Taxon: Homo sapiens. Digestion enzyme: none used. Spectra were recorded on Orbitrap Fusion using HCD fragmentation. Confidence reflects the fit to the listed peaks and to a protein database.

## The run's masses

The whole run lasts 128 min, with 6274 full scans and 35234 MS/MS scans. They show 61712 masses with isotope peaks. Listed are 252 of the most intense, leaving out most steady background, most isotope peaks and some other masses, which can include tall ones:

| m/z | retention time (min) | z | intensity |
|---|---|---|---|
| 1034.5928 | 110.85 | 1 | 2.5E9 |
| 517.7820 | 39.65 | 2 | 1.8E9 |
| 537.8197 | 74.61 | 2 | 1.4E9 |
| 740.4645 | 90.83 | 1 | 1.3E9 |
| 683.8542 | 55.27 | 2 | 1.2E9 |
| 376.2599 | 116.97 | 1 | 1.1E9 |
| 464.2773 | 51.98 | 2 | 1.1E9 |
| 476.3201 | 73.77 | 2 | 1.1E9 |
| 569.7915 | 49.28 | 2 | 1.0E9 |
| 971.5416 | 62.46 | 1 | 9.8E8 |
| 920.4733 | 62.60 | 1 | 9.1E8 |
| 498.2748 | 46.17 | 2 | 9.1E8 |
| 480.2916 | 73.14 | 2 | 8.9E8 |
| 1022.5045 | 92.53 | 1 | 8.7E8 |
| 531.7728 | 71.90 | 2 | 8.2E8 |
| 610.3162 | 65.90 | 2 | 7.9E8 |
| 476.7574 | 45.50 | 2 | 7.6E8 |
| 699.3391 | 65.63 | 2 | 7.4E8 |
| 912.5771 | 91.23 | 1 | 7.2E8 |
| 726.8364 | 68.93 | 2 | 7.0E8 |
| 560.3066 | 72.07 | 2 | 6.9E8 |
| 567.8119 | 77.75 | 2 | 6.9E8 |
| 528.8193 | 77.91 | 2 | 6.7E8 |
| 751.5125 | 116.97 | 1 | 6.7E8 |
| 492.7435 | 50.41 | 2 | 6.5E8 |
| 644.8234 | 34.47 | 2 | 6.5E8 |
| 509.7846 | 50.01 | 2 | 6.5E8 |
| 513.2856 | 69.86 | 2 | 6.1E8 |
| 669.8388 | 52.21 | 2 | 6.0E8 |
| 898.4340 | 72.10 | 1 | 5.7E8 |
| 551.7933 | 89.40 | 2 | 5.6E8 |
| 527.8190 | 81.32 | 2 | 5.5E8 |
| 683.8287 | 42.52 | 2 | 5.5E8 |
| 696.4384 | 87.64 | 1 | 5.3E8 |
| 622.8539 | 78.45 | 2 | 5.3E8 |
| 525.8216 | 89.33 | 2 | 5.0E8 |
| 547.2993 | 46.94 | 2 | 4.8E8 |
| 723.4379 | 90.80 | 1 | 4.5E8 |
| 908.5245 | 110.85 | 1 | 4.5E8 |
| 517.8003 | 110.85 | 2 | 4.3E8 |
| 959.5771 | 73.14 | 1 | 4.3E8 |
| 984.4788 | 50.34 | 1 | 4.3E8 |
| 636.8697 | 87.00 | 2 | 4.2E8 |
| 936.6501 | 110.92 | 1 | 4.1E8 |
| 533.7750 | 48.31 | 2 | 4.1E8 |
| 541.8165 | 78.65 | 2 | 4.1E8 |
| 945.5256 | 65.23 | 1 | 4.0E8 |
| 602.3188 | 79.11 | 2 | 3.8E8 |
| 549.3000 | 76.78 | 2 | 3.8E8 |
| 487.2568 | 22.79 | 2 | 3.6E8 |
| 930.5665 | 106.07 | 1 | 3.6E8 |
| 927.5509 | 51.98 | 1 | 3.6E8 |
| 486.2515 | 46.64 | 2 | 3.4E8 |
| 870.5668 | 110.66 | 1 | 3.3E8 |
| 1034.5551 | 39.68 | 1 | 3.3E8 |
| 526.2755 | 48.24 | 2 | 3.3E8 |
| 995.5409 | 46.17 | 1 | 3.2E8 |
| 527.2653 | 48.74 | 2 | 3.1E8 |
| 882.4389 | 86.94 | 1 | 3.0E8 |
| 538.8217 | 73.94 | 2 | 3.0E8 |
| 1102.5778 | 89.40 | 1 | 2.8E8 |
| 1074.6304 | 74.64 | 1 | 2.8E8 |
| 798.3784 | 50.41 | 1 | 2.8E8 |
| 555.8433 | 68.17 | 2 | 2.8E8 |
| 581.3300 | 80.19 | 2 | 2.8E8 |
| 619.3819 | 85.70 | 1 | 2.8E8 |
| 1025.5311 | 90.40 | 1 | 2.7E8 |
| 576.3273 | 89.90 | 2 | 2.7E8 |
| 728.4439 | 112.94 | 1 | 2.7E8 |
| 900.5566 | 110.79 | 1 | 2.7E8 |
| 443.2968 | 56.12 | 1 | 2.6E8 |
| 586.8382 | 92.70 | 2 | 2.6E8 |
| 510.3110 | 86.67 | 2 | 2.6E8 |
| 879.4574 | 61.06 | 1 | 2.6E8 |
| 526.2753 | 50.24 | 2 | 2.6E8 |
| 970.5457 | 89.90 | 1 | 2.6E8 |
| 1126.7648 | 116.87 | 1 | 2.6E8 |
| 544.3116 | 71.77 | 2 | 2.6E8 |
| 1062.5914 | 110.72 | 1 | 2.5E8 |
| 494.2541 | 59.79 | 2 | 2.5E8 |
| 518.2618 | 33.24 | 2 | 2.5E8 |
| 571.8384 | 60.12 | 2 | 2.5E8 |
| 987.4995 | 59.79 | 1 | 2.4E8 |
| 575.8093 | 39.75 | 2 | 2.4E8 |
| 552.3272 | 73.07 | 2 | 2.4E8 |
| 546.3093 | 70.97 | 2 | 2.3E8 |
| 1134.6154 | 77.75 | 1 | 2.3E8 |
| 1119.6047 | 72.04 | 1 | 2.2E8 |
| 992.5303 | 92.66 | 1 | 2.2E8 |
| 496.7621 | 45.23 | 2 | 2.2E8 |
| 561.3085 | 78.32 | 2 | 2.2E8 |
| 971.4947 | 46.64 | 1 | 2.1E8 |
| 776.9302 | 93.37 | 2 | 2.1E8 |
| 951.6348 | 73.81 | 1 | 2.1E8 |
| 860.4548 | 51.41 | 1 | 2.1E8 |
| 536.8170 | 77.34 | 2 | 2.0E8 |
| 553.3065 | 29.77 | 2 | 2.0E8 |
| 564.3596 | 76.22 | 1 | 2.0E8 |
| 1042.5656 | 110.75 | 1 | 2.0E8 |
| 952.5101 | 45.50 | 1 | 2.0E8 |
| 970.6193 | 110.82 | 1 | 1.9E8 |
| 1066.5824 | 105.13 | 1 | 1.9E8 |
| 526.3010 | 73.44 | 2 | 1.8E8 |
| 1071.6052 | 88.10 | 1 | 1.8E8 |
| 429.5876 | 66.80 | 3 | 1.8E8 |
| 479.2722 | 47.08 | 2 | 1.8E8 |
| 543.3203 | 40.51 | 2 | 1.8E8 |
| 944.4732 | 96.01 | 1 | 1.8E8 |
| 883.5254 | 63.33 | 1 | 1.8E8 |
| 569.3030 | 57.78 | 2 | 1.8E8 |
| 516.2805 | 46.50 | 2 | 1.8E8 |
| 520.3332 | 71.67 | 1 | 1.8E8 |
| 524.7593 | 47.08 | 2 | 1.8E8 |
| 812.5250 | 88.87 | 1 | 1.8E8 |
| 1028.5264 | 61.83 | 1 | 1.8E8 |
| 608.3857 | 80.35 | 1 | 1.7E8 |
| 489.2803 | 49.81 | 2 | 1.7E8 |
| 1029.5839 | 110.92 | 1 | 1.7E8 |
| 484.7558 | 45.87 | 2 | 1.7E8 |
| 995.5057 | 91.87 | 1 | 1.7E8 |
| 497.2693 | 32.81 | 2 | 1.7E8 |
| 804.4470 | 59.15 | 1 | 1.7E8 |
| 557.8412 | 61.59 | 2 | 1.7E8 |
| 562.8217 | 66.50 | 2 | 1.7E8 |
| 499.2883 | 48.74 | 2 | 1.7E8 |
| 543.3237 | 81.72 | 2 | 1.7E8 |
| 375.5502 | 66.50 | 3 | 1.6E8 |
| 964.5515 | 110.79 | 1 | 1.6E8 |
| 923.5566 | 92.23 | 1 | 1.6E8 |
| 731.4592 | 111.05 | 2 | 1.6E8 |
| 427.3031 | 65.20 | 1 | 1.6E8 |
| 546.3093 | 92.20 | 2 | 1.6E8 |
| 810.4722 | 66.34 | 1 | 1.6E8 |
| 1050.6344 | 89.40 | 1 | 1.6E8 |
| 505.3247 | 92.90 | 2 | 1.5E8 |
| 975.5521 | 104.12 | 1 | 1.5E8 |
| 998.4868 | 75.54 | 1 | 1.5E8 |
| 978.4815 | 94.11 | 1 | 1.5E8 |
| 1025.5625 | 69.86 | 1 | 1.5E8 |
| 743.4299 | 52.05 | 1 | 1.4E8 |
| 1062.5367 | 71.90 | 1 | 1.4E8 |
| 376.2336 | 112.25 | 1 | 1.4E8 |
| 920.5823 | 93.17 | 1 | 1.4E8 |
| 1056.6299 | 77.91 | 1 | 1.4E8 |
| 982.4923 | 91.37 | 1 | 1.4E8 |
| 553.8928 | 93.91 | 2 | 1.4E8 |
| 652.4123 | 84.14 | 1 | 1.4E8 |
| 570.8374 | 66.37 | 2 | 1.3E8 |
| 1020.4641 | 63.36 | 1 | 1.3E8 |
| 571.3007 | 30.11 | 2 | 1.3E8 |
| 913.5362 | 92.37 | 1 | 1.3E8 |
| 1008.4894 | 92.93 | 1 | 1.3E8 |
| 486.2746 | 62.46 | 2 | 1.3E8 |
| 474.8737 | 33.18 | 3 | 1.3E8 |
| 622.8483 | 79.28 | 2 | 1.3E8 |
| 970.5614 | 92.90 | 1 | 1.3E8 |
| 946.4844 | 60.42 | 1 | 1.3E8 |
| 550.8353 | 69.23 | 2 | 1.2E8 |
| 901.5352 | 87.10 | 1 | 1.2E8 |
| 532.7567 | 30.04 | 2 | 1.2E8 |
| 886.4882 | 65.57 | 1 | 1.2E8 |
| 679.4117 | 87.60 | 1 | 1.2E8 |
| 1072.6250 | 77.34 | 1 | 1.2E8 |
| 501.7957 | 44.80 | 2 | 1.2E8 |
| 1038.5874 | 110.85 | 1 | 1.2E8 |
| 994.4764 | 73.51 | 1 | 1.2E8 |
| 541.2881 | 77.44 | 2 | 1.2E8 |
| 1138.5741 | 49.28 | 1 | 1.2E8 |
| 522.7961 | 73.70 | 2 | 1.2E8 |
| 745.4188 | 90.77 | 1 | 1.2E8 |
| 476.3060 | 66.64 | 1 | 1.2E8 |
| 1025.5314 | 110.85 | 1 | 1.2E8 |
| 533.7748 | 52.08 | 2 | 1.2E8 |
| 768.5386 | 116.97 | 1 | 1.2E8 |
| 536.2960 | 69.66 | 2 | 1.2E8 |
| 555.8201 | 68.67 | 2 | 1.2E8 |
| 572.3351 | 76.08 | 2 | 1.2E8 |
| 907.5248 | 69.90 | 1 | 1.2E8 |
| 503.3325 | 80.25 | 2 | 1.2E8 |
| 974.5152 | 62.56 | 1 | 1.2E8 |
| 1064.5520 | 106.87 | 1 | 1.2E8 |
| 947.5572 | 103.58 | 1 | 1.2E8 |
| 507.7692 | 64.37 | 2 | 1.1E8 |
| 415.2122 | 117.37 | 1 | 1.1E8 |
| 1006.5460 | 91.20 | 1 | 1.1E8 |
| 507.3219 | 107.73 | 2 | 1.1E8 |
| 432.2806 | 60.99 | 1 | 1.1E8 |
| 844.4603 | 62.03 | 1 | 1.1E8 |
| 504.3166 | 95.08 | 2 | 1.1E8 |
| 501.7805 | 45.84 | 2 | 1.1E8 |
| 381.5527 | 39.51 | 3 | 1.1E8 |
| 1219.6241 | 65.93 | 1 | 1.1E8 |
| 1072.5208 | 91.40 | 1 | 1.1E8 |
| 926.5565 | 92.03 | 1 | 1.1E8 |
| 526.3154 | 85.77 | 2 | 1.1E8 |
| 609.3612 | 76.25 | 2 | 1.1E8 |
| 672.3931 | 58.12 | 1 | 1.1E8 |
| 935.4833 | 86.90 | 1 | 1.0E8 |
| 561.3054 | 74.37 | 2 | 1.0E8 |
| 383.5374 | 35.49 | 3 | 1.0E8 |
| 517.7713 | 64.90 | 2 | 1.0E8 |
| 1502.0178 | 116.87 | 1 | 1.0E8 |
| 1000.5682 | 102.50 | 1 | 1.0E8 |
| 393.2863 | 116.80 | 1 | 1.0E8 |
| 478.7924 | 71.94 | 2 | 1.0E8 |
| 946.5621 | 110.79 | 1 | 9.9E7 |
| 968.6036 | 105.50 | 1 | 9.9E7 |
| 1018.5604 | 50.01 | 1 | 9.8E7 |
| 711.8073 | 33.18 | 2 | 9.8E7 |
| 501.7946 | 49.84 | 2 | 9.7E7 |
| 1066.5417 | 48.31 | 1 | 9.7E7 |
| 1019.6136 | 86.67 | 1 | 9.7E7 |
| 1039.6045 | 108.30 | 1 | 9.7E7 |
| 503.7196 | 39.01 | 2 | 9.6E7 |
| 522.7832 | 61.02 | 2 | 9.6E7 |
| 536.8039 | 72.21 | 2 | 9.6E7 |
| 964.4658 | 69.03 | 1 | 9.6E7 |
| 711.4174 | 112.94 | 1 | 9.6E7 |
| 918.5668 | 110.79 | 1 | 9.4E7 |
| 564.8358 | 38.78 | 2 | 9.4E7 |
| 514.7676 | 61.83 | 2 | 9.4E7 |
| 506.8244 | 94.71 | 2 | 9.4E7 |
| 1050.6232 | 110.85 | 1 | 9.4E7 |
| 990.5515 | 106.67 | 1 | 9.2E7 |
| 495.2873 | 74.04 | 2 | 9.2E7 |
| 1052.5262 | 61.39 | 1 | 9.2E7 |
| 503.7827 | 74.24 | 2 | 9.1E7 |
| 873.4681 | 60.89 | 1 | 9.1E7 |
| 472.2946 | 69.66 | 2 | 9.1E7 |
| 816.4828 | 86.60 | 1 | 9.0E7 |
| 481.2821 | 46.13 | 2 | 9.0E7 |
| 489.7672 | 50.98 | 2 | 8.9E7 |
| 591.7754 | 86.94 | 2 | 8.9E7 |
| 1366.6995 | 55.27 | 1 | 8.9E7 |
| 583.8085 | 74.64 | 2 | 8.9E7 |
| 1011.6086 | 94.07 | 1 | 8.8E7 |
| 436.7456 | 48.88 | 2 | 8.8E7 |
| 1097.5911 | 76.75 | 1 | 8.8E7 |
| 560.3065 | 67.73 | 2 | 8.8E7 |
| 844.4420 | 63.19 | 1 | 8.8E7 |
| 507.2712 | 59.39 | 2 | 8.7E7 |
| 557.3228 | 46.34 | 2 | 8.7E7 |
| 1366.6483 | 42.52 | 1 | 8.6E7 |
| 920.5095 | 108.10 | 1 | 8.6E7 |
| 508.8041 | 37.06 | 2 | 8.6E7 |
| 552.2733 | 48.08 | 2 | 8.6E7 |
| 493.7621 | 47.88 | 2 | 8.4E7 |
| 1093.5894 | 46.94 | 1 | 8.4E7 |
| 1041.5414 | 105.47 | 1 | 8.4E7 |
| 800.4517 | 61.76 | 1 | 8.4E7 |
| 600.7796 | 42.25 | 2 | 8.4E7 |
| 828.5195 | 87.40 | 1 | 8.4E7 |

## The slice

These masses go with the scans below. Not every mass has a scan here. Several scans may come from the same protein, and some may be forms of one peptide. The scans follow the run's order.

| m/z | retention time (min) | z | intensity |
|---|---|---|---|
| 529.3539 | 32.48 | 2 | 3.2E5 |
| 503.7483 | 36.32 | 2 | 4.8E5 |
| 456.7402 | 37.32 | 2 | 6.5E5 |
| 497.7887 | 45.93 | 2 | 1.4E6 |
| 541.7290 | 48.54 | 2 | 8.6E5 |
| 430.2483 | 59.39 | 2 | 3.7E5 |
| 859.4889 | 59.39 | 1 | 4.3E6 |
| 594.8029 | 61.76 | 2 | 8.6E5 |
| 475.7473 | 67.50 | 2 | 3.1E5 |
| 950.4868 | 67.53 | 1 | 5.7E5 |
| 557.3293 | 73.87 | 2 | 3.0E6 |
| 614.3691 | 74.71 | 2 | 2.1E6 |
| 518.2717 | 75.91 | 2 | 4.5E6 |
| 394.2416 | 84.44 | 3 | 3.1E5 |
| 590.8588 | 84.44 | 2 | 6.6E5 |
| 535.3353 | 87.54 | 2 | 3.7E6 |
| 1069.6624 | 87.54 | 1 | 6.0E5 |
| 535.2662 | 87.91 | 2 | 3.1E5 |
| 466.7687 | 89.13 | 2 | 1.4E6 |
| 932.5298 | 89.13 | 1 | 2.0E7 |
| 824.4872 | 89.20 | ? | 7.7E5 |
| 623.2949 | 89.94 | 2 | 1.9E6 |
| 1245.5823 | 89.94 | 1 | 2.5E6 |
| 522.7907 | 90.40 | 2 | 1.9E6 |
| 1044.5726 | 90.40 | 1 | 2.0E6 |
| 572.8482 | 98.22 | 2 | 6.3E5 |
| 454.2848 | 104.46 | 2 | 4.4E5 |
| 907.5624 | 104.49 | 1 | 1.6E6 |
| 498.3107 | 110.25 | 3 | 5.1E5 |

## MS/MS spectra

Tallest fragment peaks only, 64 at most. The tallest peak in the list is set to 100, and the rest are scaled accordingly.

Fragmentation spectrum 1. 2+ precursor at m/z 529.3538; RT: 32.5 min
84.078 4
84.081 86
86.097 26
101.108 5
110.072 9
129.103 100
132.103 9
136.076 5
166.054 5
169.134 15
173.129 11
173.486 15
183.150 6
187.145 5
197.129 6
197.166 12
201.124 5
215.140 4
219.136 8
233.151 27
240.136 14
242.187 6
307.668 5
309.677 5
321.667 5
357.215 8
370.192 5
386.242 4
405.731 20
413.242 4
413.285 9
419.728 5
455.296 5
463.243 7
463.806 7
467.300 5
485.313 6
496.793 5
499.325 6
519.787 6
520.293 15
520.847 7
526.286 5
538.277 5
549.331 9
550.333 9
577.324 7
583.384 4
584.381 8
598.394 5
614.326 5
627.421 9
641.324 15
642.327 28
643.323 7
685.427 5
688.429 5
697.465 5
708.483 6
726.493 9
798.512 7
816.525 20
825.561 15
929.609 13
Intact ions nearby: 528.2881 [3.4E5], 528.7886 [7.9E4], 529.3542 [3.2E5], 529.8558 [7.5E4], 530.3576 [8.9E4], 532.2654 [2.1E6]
Peaks accounted for:
m/z 132.10: y1
m/z 233.15: y2
m/z 688.43: y6
m/z 816.53: y7
m/z 929.61: y8
m/z 242.19: b2
m/z 499.33: b4
m/z 627.42: b5
m/z 726.49: b6
m/z 825.56: b7
m/z 413.29: b7^2
m/z 463.81: b8^2
m/z 215.14: y2-H2O
m/z 798.51: y7-H2O
m/z 708.48: b6-H2O
m/z 455.30: b8-NH3^2
m/z 101.11: a1
m/z 520.85: p-NH3^2
m/z 357.22: EKV internal
m/z 386.24: KEK internal
m/z 485.31: KEKV internal
m/z 84.08: K-NH3 immonium
m/z 86.10: L/I immonium
Likeliest peptide: KIKEKVVTL
Match probability: 99%
Source protein: Sulfate transporter (SLC26A2, P50443)

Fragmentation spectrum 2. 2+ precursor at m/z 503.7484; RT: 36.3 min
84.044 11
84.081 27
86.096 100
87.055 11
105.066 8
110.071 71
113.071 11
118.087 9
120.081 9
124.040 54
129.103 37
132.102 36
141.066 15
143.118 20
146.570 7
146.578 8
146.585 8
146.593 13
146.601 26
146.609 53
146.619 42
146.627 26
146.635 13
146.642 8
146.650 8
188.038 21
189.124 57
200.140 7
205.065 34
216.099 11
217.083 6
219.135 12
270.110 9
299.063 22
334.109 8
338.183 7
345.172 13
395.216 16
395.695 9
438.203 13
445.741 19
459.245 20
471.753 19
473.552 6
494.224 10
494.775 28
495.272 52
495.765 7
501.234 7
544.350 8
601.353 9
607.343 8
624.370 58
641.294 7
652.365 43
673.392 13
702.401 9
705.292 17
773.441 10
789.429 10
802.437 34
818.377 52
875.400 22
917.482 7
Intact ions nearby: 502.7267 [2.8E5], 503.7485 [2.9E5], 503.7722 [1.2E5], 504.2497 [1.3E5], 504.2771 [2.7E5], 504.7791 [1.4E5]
Peaks accounted for:
m/z 132.10: y1
m/z 189.12: y2
m/z 544.35: y5
m/z 673.39: y6
m/z 802.44: y7
m/z 205.07: b2
m/z 334.11: b3
m/z 705.29: b6
m/z 818.38: b7
m/z 875.40: b8
m/z 438.20: b8^2
m/z 141.07: b2-CH4SO
m/z 270.11: b3-CH4SO
m/z 641.29: b6-CH4SO
m/z 471.75: p-CH4SO^2
m/z 501.23: EEKN internal
m/z 84.04: E-H2O immonium
m/z 84.08: K-NH3 immonium
m/z 86.10: L/I immonium
m/z 87.06: N immonium
Likeliest peptide: GM[+15.9949]EEKNIGL
Match probability: 99%
Source protein: Ethanolaminephosphotransferase 1 (SELENOI, Q9C0D9)

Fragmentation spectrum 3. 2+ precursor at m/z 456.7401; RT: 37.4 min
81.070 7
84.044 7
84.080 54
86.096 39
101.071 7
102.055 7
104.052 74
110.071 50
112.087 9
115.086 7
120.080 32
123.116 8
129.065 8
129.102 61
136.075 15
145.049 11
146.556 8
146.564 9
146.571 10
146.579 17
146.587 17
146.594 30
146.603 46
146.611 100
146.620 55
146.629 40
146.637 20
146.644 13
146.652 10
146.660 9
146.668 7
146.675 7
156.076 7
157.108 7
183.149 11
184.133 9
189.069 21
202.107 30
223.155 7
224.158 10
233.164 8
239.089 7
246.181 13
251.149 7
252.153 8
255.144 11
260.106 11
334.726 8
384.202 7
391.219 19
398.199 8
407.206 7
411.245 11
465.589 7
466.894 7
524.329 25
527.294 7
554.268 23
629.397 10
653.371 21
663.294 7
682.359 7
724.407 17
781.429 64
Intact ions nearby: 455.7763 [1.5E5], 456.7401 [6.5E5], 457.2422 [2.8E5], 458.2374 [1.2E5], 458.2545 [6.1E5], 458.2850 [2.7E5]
Peaks accounted for:
m/z 255.14: y2
m/z 411.25: y3
m/z 524.33: y4
m/z 653.37: y5
m/z 724.41: y6
m/z 781.43: y7
m/z 391.22: y7^2
m/z 189.07: b2
m/z 260.11: b3
m/z 398.20: b7^2
m/z 84.04: E-H2O immonium
m/z 86.10: L/I immonium
m/z 102.06: E immonium
m/z 104.05: M immonium
m/z 110.07: H immonium
m/z 112.09: R-NH3 immonium
Likeliest peptide: MGAEIRHV
Match probability: 60%
Lower-ranked matches: MGAELRHV (confidence 35%)
Mass alone cannot separate the I and L versions.
Source protein: Myosin light polypeptide 6 (MYL6, P60660) (or a close relative)

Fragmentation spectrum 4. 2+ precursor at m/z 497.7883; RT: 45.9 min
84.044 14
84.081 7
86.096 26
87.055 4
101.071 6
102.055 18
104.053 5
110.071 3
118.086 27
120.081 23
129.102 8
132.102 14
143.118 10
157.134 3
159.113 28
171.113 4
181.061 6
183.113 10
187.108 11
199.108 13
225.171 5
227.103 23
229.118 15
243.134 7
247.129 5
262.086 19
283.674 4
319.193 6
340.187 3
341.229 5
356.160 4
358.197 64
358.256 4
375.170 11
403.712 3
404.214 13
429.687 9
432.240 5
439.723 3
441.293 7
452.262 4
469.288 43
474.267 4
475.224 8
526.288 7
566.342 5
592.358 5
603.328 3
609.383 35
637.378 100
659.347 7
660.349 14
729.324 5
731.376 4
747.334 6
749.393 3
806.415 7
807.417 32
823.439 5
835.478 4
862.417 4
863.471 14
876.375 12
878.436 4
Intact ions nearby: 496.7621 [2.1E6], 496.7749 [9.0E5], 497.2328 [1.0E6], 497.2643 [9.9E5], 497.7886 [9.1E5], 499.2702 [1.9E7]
Peaks accounted for:
m/z 132.10: y1
m/z 358.20: y3
m/z 526.29: y5
m/z 341.23: b3
m/z 469.29: b4
m/z 566.34: b5
m/z 283.67: b5^2
m/z 637.38: b6
m/z 319.19: b6^2
m/z 863.47: b8
m/z 432.24: b8^2
m/z 243.13: y2-H2O
m/z 340.19: y3-H2O
m/z 452.26: b4-NH3
m/z 441.29: a4
m/z 609.38: a6
m/z 835.48: a8
m/z 84.04: E-H2O immonium
m/z 86.10: L/I immonium
m/z 101.07: Q immonium
m/z 102.06: E immonium
Likeliest peptide: RLAQPAPEL
Match probability: 99%
Source protein: Centriole and centriolar satellite protein OFD1 (OFD1, O75665)

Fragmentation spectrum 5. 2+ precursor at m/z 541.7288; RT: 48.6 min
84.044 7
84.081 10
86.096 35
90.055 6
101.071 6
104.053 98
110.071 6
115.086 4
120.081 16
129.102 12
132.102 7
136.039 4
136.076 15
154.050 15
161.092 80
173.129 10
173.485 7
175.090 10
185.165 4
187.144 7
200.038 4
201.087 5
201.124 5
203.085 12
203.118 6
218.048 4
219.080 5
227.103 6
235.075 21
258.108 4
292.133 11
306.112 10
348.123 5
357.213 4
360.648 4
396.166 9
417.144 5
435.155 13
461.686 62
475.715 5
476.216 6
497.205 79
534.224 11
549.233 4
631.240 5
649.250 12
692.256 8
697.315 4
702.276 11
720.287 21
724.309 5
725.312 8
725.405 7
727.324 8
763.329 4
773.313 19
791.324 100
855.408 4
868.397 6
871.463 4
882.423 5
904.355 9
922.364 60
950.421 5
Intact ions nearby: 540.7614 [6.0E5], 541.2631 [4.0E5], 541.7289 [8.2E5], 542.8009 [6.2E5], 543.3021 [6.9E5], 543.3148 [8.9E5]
Peaks accounted for:
m/z 90.06: y1
m/z 161.09: y2
m/z 292.13: y3
m/z 549.23: y6
m/z 235.08: b2
m/z 306.11: b3
m/z 435.16: b4
m/z 534.22: b5
m/z 649.25: b6
m/z 720.29: b7
m/z 791.32: b8
m/z 922.36: b9
m/z 417.14: b4-H2O
m/z 631.24: b6-H2O
m/z 702.28: b7-H2O
m/z 727.32: b8-CH4SO
m/z 773.31: b8-H2O
m/z 904.36: b9-H2O
m/z 763.33: a8
m/z 175.09: AM-CO internal
m/z 201.09: AE internal
m/z 203.09: AM internal
m/z 219.08: M[+15.9949]A internal
m/z 258.11: DAA internal
m/z 348.12: M[+15.9949]AE internal
m/z 84.04: E-H2O immonium
m/z 104.05: M immonium
Likeliest peptide: SM[+15.9949]AEVDAAMAA
Match probability: 99%
Source protein: Heterogeneous nuclear ribonucleoproteins A2/B1 (HNRNPA2B1, P22626)

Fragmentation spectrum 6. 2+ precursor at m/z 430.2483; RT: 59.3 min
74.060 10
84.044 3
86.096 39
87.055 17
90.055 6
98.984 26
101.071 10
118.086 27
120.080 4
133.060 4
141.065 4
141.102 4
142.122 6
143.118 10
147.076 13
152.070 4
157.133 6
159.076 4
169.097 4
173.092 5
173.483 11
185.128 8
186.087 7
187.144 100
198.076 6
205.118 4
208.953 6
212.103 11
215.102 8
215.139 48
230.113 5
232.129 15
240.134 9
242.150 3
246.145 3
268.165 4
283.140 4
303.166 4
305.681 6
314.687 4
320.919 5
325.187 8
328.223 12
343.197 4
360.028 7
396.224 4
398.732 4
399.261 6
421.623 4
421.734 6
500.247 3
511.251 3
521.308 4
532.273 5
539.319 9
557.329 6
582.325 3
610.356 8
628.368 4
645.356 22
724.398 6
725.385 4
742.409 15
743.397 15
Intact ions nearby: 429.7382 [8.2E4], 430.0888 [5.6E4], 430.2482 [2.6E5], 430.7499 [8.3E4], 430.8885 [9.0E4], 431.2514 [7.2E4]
Peaks accounted for:
m/z 118.09: y1
m/z 232.13: y2
m/z 303.17: y3
m/z 532.27: y6
m/z 645.36: y7
m/z 215.14: b2
m/z 328.22: b3
m/z 399.26: b4
m/z 557.33: b6
m/z 628.37: b7
m/z 742.41: b8
m/z 215.10: y2-NH3
m/z 539.32: b6-H2O
m/z 610.36: b7-H2O
m/z 724.40: b8-H2O
m/z 725.39: b8-NH3
m/z 74.06: a1
m/z 187.14: a2
m/z 421.73: p-NH3^2
m/z 141.07: GT-H2O internal
m/z 157.13: LA-CO internal
m/z 159.08: GT internal
m/z 173.09: TA internal
m/z 185.13: LA internal
m/z 186.09: AN internal
m/z 212.10: AGT-H2O internal
m/z 230.11: AGT internal
m/z 242.15: LAG internal
m/z 343.20: LAGT internal
m/z 86.10: L/I immonium
m/z 87.06: N immonium
Likeliest peptide: TILAGTANV
Match probability: 99%
Source protein: Golgin subfamily A member 5 (GOLGA5, Q8TBA6)

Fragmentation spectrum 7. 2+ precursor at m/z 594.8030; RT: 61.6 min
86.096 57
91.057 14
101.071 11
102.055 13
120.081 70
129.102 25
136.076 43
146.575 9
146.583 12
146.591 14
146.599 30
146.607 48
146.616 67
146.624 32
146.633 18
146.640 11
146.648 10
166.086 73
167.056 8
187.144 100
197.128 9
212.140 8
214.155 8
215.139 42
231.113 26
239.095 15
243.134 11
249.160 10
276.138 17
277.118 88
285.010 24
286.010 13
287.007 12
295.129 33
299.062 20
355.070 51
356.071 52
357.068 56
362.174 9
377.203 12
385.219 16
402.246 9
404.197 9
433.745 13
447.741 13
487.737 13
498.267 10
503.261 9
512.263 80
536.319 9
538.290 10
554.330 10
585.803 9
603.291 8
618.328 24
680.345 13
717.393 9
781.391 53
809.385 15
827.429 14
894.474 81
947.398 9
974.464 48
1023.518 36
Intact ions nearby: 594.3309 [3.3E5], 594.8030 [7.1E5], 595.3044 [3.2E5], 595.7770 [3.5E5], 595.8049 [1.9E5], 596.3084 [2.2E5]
Peaks accounted for:
m/z 166.09: y1
m/z 295.13: y2
m/z 827.43: y6
m/z 974.46: y7
m/z 487.74: y7^2
m/z 215.14: b2
m/z 362.17: b3
m/z 618.33: b5
m/z 781.39: b6
m/z 894.47: b7
m/z 447.74: b7^2
m/z 1023.52: b8
m/z 512.26: b8^2
m/z 277.12: y2-H2O
m/z 197.13: b2-H2O
m/z 554.33: b5-CH4SO
m/z 717.39: b6-CH4SO
m/z 503.26: b8-H2O^2
m/z 187.14: a2
m/z 243.13: IE internal
m/z 276.14: M[+15.9949]K internal
m/z 404.20: M[+15.9949]KQ internal
m/z 86.10: L/I immonium
m/z 101.07: Q immonium
m/z 102.06: E immonium
m/z 120.08: F immonium
m/z 136.08: Y immonium
Likeliest peptide: TLM[+15.9949]KQYIEF
Match probability: 99%
Source protein: Ribonucleoside-diphosphate reductase subunit M2 (RRM2, P31350)

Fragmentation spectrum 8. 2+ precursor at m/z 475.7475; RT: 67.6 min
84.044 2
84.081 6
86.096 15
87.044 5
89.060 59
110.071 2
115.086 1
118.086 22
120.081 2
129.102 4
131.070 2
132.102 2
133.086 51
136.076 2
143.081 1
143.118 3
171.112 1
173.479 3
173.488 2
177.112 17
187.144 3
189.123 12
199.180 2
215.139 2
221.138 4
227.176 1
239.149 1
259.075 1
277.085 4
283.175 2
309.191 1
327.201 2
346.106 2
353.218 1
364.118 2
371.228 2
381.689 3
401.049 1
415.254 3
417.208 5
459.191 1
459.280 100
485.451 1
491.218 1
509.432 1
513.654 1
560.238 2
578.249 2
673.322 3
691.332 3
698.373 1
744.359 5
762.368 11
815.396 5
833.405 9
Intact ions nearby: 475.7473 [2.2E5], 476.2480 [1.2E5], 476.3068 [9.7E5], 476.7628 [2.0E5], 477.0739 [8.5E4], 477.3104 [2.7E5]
Peaks accounted for:
m/z 118.09: y1
m/z 189.12: y2
m/z 215.14: b2
m/z 491.22: b4
m/z 578.25: b5
m/z 691.33: b6
m/z 762.37: b7
m/z 833.41: b8
m/z 171.11: y2-H2O
m/z 560.24: b5-H2O
m/z 673.32: b6-H2O
m/z 698.37: b7-CH4SO
m/z 744.36: b7-H2O
m/z 815.40: b8-H2O
m/z 187.14: a2
m/z 346.11: M[+15.9949]ES-H2O internal
m/z 364.12: M[+15.9949]ES internal
m/z 84.04: E-H2O immonium
m/z 86.10: L/I immonium
Likeliest peptide: TLM[+15.9949]ESLAAV
Match probability: 99%
Source protein: Zinc finger protein 696 (ZNF696, Q9H7X3)

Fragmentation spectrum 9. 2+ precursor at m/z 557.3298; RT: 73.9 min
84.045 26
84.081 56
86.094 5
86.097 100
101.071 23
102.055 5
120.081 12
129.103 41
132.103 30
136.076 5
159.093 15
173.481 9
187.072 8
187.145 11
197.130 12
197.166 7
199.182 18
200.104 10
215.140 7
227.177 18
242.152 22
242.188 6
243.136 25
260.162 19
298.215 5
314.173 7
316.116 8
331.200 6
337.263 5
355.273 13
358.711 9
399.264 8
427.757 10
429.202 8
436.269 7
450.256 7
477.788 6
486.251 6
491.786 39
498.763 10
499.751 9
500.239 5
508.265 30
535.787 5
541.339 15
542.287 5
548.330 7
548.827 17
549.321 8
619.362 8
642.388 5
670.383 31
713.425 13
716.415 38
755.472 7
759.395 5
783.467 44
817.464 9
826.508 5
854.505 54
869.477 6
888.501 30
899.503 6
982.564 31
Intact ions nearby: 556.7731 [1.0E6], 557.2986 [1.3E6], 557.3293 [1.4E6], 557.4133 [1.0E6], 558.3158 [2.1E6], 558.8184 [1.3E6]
Peaks accounted for:
m/z 132.10: y1
m/z 260.16: y2
m/z 331.20: y3
m/z 759.40: y7
m/z 242.19: b2
m/z 355.27: b3
m/z 541.34: b5
m/z 670.38: b6
m/z 783.47: b7
m/z 854.51: b8
m/z 427.76: b8^2
m/z 982.56: b9
m/z 491.79: b9^2
m/z 242.15: y2-H2O
m/z 243.14: y2-NH3
m/z 314.17: y3-NH3
m/z 337.26: b3-H2O
m/z 642.39: a6
m/z 755.47: a7
m/z 826.51: a8
m/z 548.33: p-H2O^2
m/z 187.07: GE internal
m/z 199.18: LI-CO internal
m/z 200.10: AQ internal
m/z 227.18: LI internal
m/z 316.12: GEE internal
m/z 429.20: IGEE internal
m/z 84.05: E-H2O immonium
m/z 84.08: K-NH3 immonium
m/z 86.10: L/I immonium
m/z 101.07: Q immonium
m/z 102.06: E immonium
Likeliest peptide: KLIGEELAQL
Match probability: 99%
Source protein: Ataxin-3 (ATXN3, P54252)

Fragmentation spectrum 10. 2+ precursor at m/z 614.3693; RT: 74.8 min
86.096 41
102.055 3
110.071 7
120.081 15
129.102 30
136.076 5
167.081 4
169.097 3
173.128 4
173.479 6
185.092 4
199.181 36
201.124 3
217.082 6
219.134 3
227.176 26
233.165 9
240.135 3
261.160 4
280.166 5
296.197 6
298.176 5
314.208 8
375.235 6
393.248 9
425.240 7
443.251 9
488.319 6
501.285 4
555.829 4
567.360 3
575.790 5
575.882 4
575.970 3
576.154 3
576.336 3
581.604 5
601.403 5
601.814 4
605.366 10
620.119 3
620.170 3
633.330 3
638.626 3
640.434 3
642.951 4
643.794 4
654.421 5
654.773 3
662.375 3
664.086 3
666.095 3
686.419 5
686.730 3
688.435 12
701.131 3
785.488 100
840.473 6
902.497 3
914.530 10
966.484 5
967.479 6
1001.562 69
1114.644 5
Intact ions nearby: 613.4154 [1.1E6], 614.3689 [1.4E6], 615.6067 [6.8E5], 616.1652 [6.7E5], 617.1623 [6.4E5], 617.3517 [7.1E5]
Peaks accounted for:
m/z 219.13: y2
m/z 375.24: y3
m/z 488.32: y4
m/z 601.40: y5
m/z 688.44: y6
m/z 785.49: y7
m/z 393.25: y7^2
m/z 914.53: y8
m/z 1001.56: y9
m/z 501.29: y9^2
m/z 1114.64: y10
m/z 227.18: b2
m/z 314.21: b3
m/z 443.25: b4
m/z 555.83: b10^2
m/z 201.12: y2-H2O
m/z 296.20: b3-H2O
m/z 425.24: b4-H2O
m/z 199.18: a2
m/z 605.37: p-H2O^2
m/z 167.08: PS-H2O internal
m/z 185.09: PS internal
m/z 217.08: SE internal
m/z 280.17: PSL-H2O internal
m/z 298.18: PSL internal
m/z 567.36: PSLLR internal
m/z 86.10: L/I immonium
m/z 102.06: E immonium
Likeliest peptide: LLSEPSLLRTV
Match probability: 99%
Source protein: Fanconi anemia core complex-associated protein 24 (FAAP24, Q9BTP7)

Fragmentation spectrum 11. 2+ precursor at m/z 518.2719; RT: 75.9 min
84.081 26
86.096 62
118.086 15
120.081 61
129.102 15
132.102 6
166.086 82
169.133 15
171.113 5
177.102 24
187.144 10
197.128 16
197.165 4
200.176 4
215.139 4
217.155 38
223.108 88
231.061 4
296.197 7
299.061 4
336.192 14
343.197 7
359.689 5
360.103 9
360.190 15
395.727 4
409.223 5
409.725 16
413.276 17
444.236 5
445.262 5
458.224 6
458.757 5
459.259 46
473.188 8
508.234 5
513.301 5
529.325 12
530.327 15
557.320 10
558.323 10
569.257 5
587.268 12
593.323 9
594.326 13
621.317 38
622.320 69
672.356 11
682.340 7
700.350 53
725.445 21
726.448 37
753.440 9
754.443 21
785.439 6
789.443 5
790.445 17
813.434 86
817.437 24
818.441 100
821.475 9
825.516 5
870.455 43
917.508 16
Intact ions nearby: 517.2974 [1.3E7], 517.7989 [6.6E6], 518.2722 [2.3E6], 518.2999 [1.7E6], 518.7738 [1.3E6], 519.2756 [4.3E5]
Peaks accounted for:
m/z 166.09: y1
m/z 223.11: y2
m/z 336.19: y3
m/z 343.20: b3
m/z 458.22: b4
m/z 587.27: b5
m/z 700.35: b6
m/z 813.43: b7
m/z 870.46: b8
m/z 569.26: b5-H2O
m/z 682.34: b6-H2O
m/z 200.18: a2
m/z 672.36: a6
m/z 785.44: a7
m/z 360.10: DDE internal
m/z 473.19: DDEI internal
m/z 84.08: K-NH3 immonium
m/z 86.10: L/I immonium
m/z 120.08: F immonium
Likeliest peptide: KVDDEILGF
Match probability: 99%
Source protein: Lamina-associated polypeptide 2, isoform alpha (TMPO, P42166)
Apparently also in the isolation window: RM[+15.9949]FGIPVVV (2+), giving y1 118.09, y2 217.16, y4 413.28, b4 508.23, b5 621.32, b7 817.44

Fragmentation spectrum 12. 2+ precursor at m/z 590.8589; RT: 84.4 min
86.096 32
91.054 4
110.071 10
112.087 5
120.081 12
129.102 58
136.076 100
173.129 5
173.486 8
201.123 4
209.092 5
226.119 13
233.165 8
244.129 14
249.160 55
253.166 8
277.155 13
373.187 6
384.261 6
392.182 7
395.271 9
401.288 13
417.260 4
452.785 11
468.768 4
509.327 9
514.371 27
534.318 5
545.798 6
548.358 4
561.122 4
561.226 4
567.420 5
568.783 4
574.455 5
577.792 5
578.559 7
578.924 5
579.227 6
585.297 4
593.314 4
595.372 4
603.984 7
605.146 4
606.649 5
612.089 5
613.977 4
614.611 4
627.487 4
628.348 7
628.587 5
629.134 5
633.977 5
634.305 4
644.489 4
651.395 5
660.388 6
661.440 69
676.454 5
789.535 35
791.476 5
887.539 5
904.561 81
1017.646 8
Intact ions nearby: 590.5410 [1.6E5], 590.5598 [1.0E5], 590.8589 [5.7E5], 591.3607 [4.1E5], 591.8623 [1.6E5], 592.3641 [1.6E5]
Peaks accounted for:
m/z 401.29: y3
m/z 514.37: y4
m/z 661.44: y5
m/z 789.54: y6
m/z 395.27: y6^2
m/z 904.56: y7
m/z 452.79: y7^2
m/z 1017.65: y8
m/z 509.33: y8^2
m/z 277.16: b2
m/z 392.18: b3
m/z 468.77: b7^2
m/z 384.26: y3-NH3
m/z 887.54: y7-NH3
m/z 249.16: a2
m/z 244.13: DK internal
m/z 417.26: FIR internal
m/z 86.10: L/I immonium
m/z 112.09: R-NH3 immonium
m/z 120.08: F immonium
m/z 136.08: Y immonium
Likeliest peptide: YLDKFIRLL
Match probability: 99%
Source protein: Guanine nucleotide-binding protein-like 3-like protein (GNL3L, Q9NVN8)

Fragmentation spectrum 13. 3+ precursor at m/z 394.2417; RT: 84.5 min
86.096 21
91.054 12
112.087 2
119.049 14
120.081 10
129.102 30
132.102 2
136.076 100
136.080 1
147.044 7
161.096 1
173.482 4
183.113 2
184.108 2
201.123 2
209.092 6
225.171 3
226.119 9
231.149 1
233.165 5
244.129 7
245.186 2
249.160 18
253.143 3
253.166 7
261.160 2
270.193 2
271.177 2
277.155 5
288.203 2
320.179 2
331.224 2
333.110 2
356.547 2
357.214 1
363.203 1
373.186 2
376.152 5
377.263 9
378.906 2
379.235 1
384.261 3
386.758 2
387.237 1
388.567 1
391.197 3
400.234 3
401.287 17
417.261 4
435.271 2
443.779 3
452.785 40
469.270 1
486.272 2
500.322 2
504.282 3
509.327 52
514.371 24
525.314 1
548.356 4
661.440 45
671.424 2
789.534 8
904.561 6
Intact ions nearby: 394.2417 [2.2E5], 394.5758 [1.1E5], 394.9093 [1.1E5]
Same neutral mass as scan 12, in a different charge state and at about the same time. The peaks in common include that scan's b2, y3, y4, y5, y6, y7, y7^2 and y8^2.
Peaks accounted for:
m/z 132.10: y1
m/z 245.19: y2
m/z 401.29: y3
m/z 514.37: y4
m/z 661.44: y5
m/z 331.22: y5^2
m/z 789.53: y6
m/z 904.56: y7
m/z 452.79: y7^2
m/z 509.33: y8^2
m/z 277.16: b2
m/z 525.31: b8^2
m/z 384.26: y3-NH3
m/z 386.76: y6-NH3^2
m/z 443.78: y7-H2O^2
m/z 500.32: y8-H2O^2
m/z 249.16: a2
m/z 388.57: p-NH3^3
m/z 233.17: FI-CO internal
m/z 244.13: DK internal
m/z 261.16: FI internal
m/z 270.19: IR internal
m/z 357.21: LDK internal
m/z 391.20: DKF internal
m/z 417.26: FIR internal
m/z 504.28: LDKF internal
m/z 86.10: L/I immonium
m/z 112.09: R-NH3 immonium
m/z 120.08: F immonium
m/z 136.08: Y immonium
Likeliest peptide: YLDKFIRLL
Match probability: 99%
Source protein: Guanine nucleotide-binding protein-like 3-like protein (GNL3L, Q9NVN8)

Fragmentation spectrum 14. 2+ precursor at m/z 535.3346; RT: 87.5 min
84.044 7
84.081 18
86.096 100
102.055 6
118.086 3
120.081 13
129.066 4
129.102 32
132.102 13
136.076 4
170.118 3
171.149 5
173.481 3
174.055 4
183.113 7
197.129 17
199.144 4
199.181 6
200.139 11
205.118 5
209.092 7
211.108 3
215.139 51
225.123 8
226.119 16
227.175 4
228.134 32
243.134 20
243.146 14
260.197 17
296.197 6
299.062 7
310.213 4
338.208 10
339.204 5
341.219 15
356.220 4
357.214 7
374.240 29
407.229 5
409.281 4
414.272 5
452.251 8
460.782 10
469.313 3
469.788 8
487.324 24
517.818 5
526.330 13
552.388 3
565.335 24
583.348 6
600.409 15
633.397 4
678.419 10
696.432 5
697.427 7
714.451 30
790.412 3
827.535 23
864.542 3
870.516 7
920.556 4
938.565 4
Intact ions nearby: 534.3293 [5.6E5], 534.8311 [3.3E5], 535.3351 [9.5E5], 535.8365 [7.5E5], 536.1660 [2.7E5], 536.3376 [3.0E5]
Peaks accounted for:
m/z 132.10: y1
m/z 260.20: y2
m/z 374.24: y3
m/z 487.32: y4
m/z 600.41: y5
m/z 714.45: y6
m/z 827.54: y7
m/z 414.27: y7^2
m/z 243.13: b2
m/z 356.22: b3
m/z 583.35: b5
m/z 696.43: b6
m/z 938.57: b8
m/z 469.79: b8^2
m/z 357.21: y3-NH3
m/z 469.31: y4-H2O
m/z 697.43: y6-NH3
m/z 225.12: b2-H2O
m/z 338.21: b3-H2O
m/z 452.25: b4-H2O
m/z 565.34: b5-H2O
m/z 678.42: b6-H2O
m/z 920.56: b8-H2O
m/z 460.78: b8-H2O^2
m/z 102.06: a1
m/z 215.14: a2
m/z 526.33: p-H2O^2
m/z 199.18: LL-CO internal
m/z 200.14: LN-CO internal
m/z 227.18: LL internal
m/z 228.13: LN internal
m/z 243.15: NK internal
m/z 341.22: LLN internal
m/z 84.04: E-H2O immonium
m/z 84.08: K-NH3 immonium
m/z 86.10: L/I immonium
Likeliest peptide: ELLNLINKL
Match probability: 99%
Source protein: Bifunctional methylenetetrahydrofolate dehydrogenase/cyclohydrolase, mitochondrial (MTHFD2, P13995)

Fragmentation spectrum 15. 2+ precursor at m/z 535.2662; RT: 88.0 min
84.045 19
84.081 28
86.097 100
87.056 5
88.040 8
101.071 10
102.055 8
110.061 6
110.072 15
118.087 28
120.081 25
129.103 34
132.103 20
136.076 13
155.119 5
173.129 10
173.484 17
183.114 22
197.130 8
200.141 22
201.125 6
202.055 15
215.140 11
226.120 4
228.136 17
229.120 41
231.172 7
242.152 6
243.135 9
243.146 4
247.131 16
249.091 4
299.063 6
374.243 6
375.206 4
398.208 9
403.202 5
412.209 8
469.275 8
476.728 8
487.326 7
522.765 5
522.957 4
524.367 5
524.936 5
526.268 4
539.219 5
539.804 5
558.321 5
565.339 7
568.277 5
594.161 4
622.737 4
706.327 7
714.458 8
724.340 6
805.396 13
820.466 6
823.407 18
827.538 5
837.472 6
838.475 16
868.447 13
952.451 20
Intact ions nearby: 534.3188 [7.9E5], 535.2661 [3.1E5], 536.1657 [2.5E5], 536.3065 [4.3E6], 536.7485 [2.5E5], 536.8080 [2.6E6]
Peaks accounted for:
m/z 118.09: y1
m/z 247.13: y2
m/z 228.14: b2
m/z 375.21: b3
m/z 724.34: b6
m/z 823.41: b7
m/z 952.45: b8
m/z 229.12: y2-H2O
m/z 706.33: b6-H2O
m/z 805.40: b7-H2O
m/z 87.06: a1
m/z 200.14: a2
m/z 526.27: p-H2O^2
m/z 173.13: TV-CO internal
m/z 183.11: TV-H2O internal
m/z 201.13: TV internal
m/z 249.09: TM[+15.9949] internal
m/z 84.05: E-H2O immonium
m/z 86.10: L/I immonium
m/z 102.06: E immonium
m/z 120.08: F immonium
Likeliest peptide: NLFTM[+15.9949]TVEV
Match probability: 99%
Source protein: Transmembrane protein 87A (TMEM87A, Q8NBN3)
Apparently also in the isolation window: ELLNLINKL (2+), giving y1 132.10, b2 243.14, y3 374.24, y4 487.33, y6 714.46, y7 827.54

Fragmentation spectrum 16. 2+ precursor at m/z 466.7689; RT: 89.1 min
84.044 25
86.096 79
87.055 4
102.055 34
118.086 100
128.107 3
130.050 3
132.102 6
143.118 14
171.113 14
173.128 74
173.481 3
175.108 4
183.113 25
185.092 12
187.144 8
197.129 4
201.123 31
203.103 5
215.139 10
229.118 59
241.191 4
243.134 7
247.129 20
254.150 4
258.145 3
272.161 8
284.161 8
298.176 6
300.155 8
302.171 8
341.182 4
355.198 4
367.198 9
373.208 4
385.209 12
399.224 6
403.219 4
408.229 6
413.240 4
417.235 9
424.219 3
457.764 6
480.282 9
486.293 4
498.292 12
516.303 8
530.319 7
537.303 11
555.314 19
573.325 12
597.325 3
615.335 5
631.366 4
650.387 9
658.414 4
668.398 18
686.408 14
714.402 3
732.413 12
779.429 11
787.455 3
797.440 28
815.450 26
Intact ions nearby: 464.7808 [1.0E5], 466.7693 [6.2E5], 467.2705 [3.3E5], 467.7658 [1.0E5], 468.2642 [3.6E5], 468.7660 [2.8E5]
Peaks accounted for:
m/z 118.09: y1
m/z 247.13: y2
m/z 417.24: y4
m/z 530.32: y5
m/z 631.37: y6
m/z 732.41: y7
m/z 201.12: b2
m/z 302.17: b3
m/z 403.22: b4
m/z 516.30: b5
m/z 573.33: b6
m/z 686.41: b7
m/z 815.45: b8
m/z 229.12: y2-H2O
m/z 399.22: y4-H2O
m/z 714.40: y7-H2O
m/z 183.11: b2-H2O
m/z 284.16: b3-H2O
m/z 385.21: b4-H2O
m/z 498.29: b5-H2O
m/z 555.31: b6-H2O
m/z 668.40: b7-H2O
m/z 797.44: b8-H2O
m/z 173.13: a2
m/z 658.41: a7
m/z 787.46: a8
m/z 457.76: p-H2O^2
m/z 143.12: LG-CO internal
m/z 171.11: LG internal
m/z 175.11: TT-CO internal
m/z 185.09: TT-H2O internal
m/z 187.14: LT-CO internal
m/z 197.13: LT-H2O internal
m/z 203.10: TT internal
m/z 215.14: LT internal
m/z 243.13: LE internal
m/z 254.15: TLG-H2O internal
m/z 272.16: TLG internal
m/z 300.16: GLE internal
m/z 373.21: TTLG internal
m/z 413.24: LGLE internal
m/z 84.04: E-H2O immonium
m/z 86.10: L/I immonium
m/z 102.06: E immonium
Likeliest peptide: SLTTLGLEV
Match probability: 99%
Source protein: Lamina-associated polypeptide 2, isoform alpha (TMPO, P42166)

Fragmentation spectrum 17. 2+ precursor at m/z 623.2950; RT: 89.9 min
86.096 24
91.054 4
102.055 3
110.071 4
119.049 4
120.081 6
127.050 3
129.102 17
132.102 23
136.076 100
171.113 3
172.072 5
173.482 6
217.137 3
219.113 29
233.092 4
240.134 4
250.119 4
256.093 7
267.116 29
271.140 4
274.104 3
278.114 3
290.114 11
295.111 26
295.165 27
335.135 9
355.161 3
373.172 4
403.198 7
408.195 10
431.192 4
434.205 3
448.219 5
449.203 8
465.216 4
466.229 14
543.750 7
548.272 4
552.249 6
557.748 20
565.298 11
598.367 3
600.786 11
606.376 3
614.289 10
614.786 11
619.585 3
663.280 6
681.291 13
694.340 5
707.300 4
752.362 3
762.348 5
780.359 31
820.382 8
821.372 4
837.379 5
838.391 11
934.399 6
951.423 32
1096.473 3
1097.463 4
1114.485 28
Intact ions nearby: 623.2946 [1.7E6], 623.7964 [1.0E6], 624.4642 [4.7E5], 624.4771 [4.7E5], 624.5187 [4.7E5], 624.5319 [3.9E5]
Peaks accounted for:
m/z 132.10: y1
m/z 295.17: y2
m/z 466.23: y4
m/z 565.30: y5
m/z 694.34: y6
m/z 838.39: y8
m/z 295.11: b2
m/z 408.20: b3
m/z 465.22: b4
m/z 552.25: b5
m/z 681.29: b6
m/z 780.36: b7
m/z 837.38: b8
m/z 951.42: b9
m/z 1114.49: b10
m/z 448.22: y4-H2O
m/z 449.20: y4-NH3
m/z 548.27: y5-NH3
m/z 820.38: y8-H2O
m/z 821.37: y8-NH3
m/z 663.28: b6-H2O
m/z 762.35: b7-H2O
m/z 934.40: b9-NH3
m/z 1096.47: b10-H2O
m/z 1097.46: b10-NH3
m/z 267.12: a2
m/z 752.36: a7
m/z 614.29: p-H2O^2
m/z 614.79: p-NH3^2
m/z 171.11: IG internal
m/z 172.07: GN internal
m/z 250.12: NY-CO internal
m/z 256.09: GSE-H2O internal
m/z 271.14: VGN internal
m/z 274.10: GSE internal
m/z 278.11: NY internal
m/z 335.14: GNY internal
m/z 373.17: GSEV internal
m/z 434.21: VGNY internal
m/z 86.10: L/I immonium
m/z 102.06: E immonium
m/z 136.08: Y immonium
Likeliest peptide: YMIGSEVGNYL
Match probability: 99%
Source protein: SWI/SNF-related matrix-associated actin-dependent regulator of chromatin subfamily B member 1 (SMARCB1, Q12824)

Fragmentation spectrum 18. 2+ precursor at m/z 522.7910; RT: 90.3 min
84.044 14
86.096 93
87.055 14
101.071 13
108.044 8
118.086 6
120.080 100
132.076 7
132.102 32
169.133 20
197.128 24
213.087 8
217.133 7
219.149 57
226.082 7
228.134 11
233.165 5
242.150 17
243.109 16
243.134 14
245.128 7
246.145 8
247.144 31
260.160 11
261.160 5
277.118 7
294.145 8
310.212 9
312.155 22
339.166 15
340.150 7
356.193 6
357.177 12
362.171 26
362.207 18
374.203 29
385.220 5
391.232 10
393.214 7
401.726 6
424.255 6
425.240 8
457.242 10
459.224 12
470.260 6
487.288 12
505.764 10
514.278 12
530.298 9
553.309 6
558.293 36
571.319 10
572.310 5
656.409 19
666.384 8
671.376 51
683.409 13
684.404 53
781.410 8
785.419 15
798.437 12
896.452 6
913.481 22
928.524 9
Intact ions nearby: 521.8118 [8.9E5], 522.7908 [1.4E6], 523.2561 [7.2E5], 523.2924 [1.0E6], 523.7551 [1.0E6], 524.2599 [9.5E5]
Peaks accounted for:
m/z 132.10: y1
m/z 260.16: y2
m/z 374.20: y3
m/z 487.29: y4
m/z 683.41: y6
m/z 798.44: y7
m/z 247.14: b2
m/z 362.17: b3
m/z 459.22: b4
m/z 558.29: b5
m/z 671.38: b6
m/z 785.42: b7
m/z 913.48: b8
m/z 242.15: y2-H2O
m/z 243.13: y2-NH3
m/z 356.19: y3-H2O
m/z 357.18: y3-NH3
m/z 470.26: y4-NH3
m/z 666.38: y6-NH3
m/z 781.41: y7-NH3
m/z 896.45: b8-NH3
m/z 219.15: a2
m/z 530.30: a5
m/z 514.28: p-NH3^2
m/z 169.13: PV-CO internal
m/z 197.13: PV internal
m/z 213.09: DP internal
m/z 228.13: LN internal
m/z 243.11: NQ internal
m/z 310.21: PVL internal
m/z 312.16: VDP internal
m/z 424.26: PVLN internal
m/z 425.24: DPVL internal
m/z 84.04: Q-NH3 immonium
m/z 86.10: L/I immonium
m/z 87.06: N immonium
m/z 101.07: Q immonium
m/z 120.08: F immonium
Likeliest peptide: FVDPVLNQL
Match probability: 99%
Source protein: Probable JmjC domain-containing histone demethylation protein 2C (JMJD1C, Q15652)
Apparently also in the isolation window: RLDVSLPFV (2+), giving y1 118.09, y3 362.21, b3 385.22, b5 571.32, b6 684.40, b8 928.52

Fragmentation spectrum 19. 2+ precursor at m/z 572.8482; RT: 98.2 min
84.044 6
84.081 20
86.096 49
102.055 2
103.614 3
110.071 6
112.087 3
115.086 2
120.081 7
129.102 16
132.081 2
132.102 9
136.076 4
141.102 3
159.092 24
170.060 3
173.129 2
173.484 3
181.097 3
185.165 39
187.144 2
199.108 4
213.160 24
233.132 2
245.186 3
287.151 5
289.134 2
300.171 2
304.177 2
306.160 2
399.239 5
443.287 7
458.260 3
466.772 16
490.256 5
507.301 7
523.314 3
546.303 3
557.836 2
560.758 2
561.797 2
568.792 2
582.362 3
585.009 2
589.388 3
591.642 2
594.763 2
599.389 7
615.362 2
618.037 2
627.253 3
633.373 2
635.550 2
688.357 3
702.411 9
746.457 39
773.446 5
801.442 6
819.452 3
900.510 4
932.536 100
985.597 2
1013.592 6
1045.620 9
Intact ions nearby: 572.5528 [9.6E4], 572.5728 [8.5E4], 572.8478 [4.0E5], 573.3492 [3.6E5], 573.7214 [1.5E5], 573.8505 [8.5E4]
Peaks accounted for:
m/z 132.10: y1
m/z 245.19: y2
m/z 443.29: y4
m/z 599.39: y5
m/z 746.46: y6
m/z 932.54: y7
m/z 466.77: y7^2
m/z 1045.62: y8
m/z 523.31: y8^2
m/z 213.16: b2
m/z 399.24: b3
m/z 546.30: b4
m/z 702.41: b5
m/z 900.51: b7
m/z 1013.59: b8
m/z 507.30: b8^2
m/z 582.36: y5-NH3
m/z 458.26: y7-NH3^2
m/z 185.17: a2
m/z 985.60: a8
m/z 181.10: PT-H2O internal
m/z 199.11: PT internal
m/z 300.17: LW internal
m/z 304.18: FR internal
m/z 490.26: WFR internal
m/z 86.10: L/I immonium
m/z 112.09: R-NH3 immonium
m/z 120.08: F immonium
m/z 159.09: W immonium
Likeliest peptide: VLWFRPTLL
Match probability: 99%
Source protein: Interleukin-1 receptor accessory protein (IL1RAP, Q9NPH3)

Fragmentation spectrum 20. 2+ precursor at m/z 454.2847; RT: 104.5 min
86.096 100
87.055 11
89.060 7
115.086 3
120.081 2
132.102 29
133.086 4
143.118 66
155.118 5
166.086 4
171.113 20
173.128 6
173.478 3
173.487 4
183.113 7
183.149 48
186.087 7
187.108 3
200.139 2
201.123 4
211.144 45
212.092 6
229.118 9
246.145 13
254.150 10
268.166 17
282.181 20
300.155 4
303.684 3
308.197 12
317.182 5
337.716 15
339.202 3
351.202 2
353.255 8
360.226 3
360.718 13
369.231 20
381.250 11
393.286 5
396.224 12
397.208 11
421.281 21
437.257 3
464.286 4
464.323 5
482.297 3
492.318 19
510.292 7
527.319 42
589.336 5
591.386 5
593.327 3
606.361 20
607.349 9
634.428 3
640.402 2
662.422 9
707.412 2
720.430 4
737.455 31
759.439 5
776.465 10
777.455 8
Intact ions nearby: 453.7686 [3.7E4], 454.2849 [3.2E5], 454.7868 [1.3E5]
Peaks accounted for:
m/z 132.10: y1
m/z 246.15: y2
m/z 317.18: y3
m/z 527.32: y5
m/z 640.40: y6
m/z 737.46: y7
m/z 171.11: b2
m/z 268.17: b3
m/z 381.25: b4
m/z 591.39: b6
m/z 662.42: b7
m/z 776.47: b8
m/z 229.12: y2-NH3
m/z 300.16: y3-NH3
m/z 510.29: y5-NH3
m/z 720.43: y7-NH3
m/z 759.44: b8-NH3
m/z 143.12: a2
m/z 353.26: a4
m/z 634.43: a7
m/z 183.15: LP-CO internal
m/z 186.09: AN internal
m/z 211.14: LP internal
m/z 282.18: PLA internal
m/z 308.20: PLP internal
m/z 396.22: PLAN internal
m/z 421.28: LPLP internal
m/z 492.32: PLPLA internal
m/z 606.36: PLPLAN internal
m/z 86.10: L/I immonium
m/z 87.06: N immonium
Likeliest peptide: GLPLPLANI
Match probability: 99%
Source protein: Zinc finger protein 579 (ZNF579, Q8NAF0)

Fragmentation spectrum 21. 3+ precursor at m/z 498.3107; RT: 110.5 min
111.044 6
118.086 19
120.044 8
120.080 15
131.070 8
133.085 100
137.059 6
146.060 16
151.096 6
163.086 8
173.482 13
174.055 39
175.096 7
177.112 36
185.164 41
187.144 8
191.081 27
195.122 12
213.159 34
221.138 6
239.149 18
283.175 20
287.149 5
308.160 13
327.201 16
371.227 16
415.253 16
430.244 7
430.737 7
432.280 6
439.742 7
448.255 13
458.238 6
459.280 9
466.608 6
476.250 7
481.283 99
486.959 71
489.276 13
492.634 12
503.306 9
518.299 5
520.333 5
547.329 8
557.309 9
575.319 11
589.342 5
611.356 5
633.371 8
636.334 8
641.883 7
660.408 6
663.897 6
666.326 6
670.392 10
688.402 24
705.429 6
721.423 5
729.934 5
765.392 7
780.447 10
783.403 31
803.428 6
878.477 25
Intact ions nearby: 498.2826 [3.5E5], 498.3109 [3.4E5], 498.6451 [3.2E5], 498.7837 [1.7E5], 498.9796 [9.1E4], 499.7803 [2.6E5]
Peaks accounted for: no ion series assigned
Likeliest peptide: unknown

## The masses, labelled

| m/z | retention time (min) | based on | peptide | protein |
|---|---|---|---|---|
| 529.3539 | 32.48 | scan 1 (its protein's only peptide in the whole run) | KIKEKVVTL | SLC26A2 (rests on one peptide) |
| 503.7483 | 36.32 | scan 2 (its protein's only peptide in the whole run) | GM[+15.9949]EEKNIGL | SELENOI (rests on one peptide) |
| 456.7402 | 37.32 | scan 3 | MGAEIRHV (I or L uncertain) | MYL6 (or a close relative) |
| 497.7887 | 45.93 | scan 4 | RLAQPAPEL | OFD1 |
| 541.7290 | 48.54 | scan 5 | SM[+15.9949]AEVDAAMAA | HNRNPA2B1 |
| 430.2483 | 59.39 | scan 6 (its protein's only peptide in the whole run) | TILAGTANV | GOLGA5 (rests on one peptide) |
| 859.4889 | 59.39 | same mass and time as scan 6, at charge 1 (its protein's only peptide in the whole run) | TILAGTANV | GOLGA5 (rests on one peptide) |
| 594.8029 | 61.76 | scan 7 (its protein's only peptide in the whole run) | TLM[+15.9949]KQYIEF | RRM2 (rests on one peptide) |
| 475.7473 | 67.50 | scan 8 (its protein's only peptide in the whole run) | TLM[+15.9949]ESLAAV | ZNF696 (rests on one peptide) |
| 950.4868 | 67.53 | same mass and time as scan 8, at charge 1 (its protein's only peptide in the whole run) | TLM[+15.9949]ESLAAV | ZNF696 (rests on one peptide) |
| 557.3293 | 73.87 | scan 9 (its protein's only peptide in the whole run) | KLIGEELAQL | ATXN3 (rests on one peptide) |
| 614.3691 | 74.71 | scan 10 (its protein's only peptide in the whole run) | LLSEPSLLRTV | FAAP24 (rests on one peptide) |
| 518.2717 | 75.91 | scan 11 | KVDDEILGF | TMPO |
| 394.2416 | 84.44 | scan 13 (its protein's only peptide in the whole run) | YLDKFIRLL | GNL3L (rests on one peptide) |
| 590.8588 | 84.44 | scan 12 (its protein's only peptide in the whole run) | YLDKFIRLL | GNL3L (rests on one peptide) |
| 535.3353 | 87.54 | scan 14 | ELLNLINKL | MTHFD2 |
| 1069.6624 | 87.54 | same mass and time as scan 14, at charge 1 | ELLNLINKL | MTHFD2 |
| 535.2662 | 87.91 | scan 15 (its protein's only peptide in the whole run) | NLFTM[+15.9949]TVEV | TMEM87A (rests on one peptide) |
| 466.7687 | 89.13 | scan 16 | SLTTLGLEV | TMPO |
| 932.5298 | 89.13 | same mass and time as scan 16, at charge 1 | SLTTLGLEV | TMPO |
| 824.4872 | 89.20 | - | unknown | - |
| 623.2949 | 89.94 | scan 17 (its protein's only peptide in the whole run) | YMIGSEVGNYL | SMARCB1 (rests on one peptide) |
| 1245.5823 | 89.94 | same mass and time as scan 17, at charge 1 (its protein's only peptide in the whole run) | YMIGSEVGNYL | SMARCB1 (rests on one peptide) |
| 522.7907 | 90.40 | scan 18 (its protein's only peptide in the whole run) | FVDPVLNQL | JMJD1C (rests on one peptide) |
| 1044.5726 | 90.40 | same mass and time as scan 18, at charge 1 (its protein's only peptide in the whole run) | FVDPVLNQL | JMJD1C (rests on one peptide) |
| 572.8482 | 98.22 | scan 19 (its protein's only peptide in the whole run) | VLWFRPTLL | IL1RAP (rests on one peptide) |
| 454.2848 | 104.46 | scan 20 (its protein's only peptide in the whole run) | GLPLPLANI | ZNF579 (rests on one peptide) |
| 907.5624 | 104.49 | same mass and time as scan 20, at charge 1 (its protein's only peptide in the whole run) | GLPLPLANI | ZNF579 (rests on one peptide) |
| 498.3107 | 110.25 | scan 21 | unknown | - |

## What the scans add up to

- Scans 11 and 16: 2 peptides of Lamina-associated polypeptide 2, isoform alpha (TMPO, P42166). These scans cover residues 468-476 and 535-543 of its 694 residues.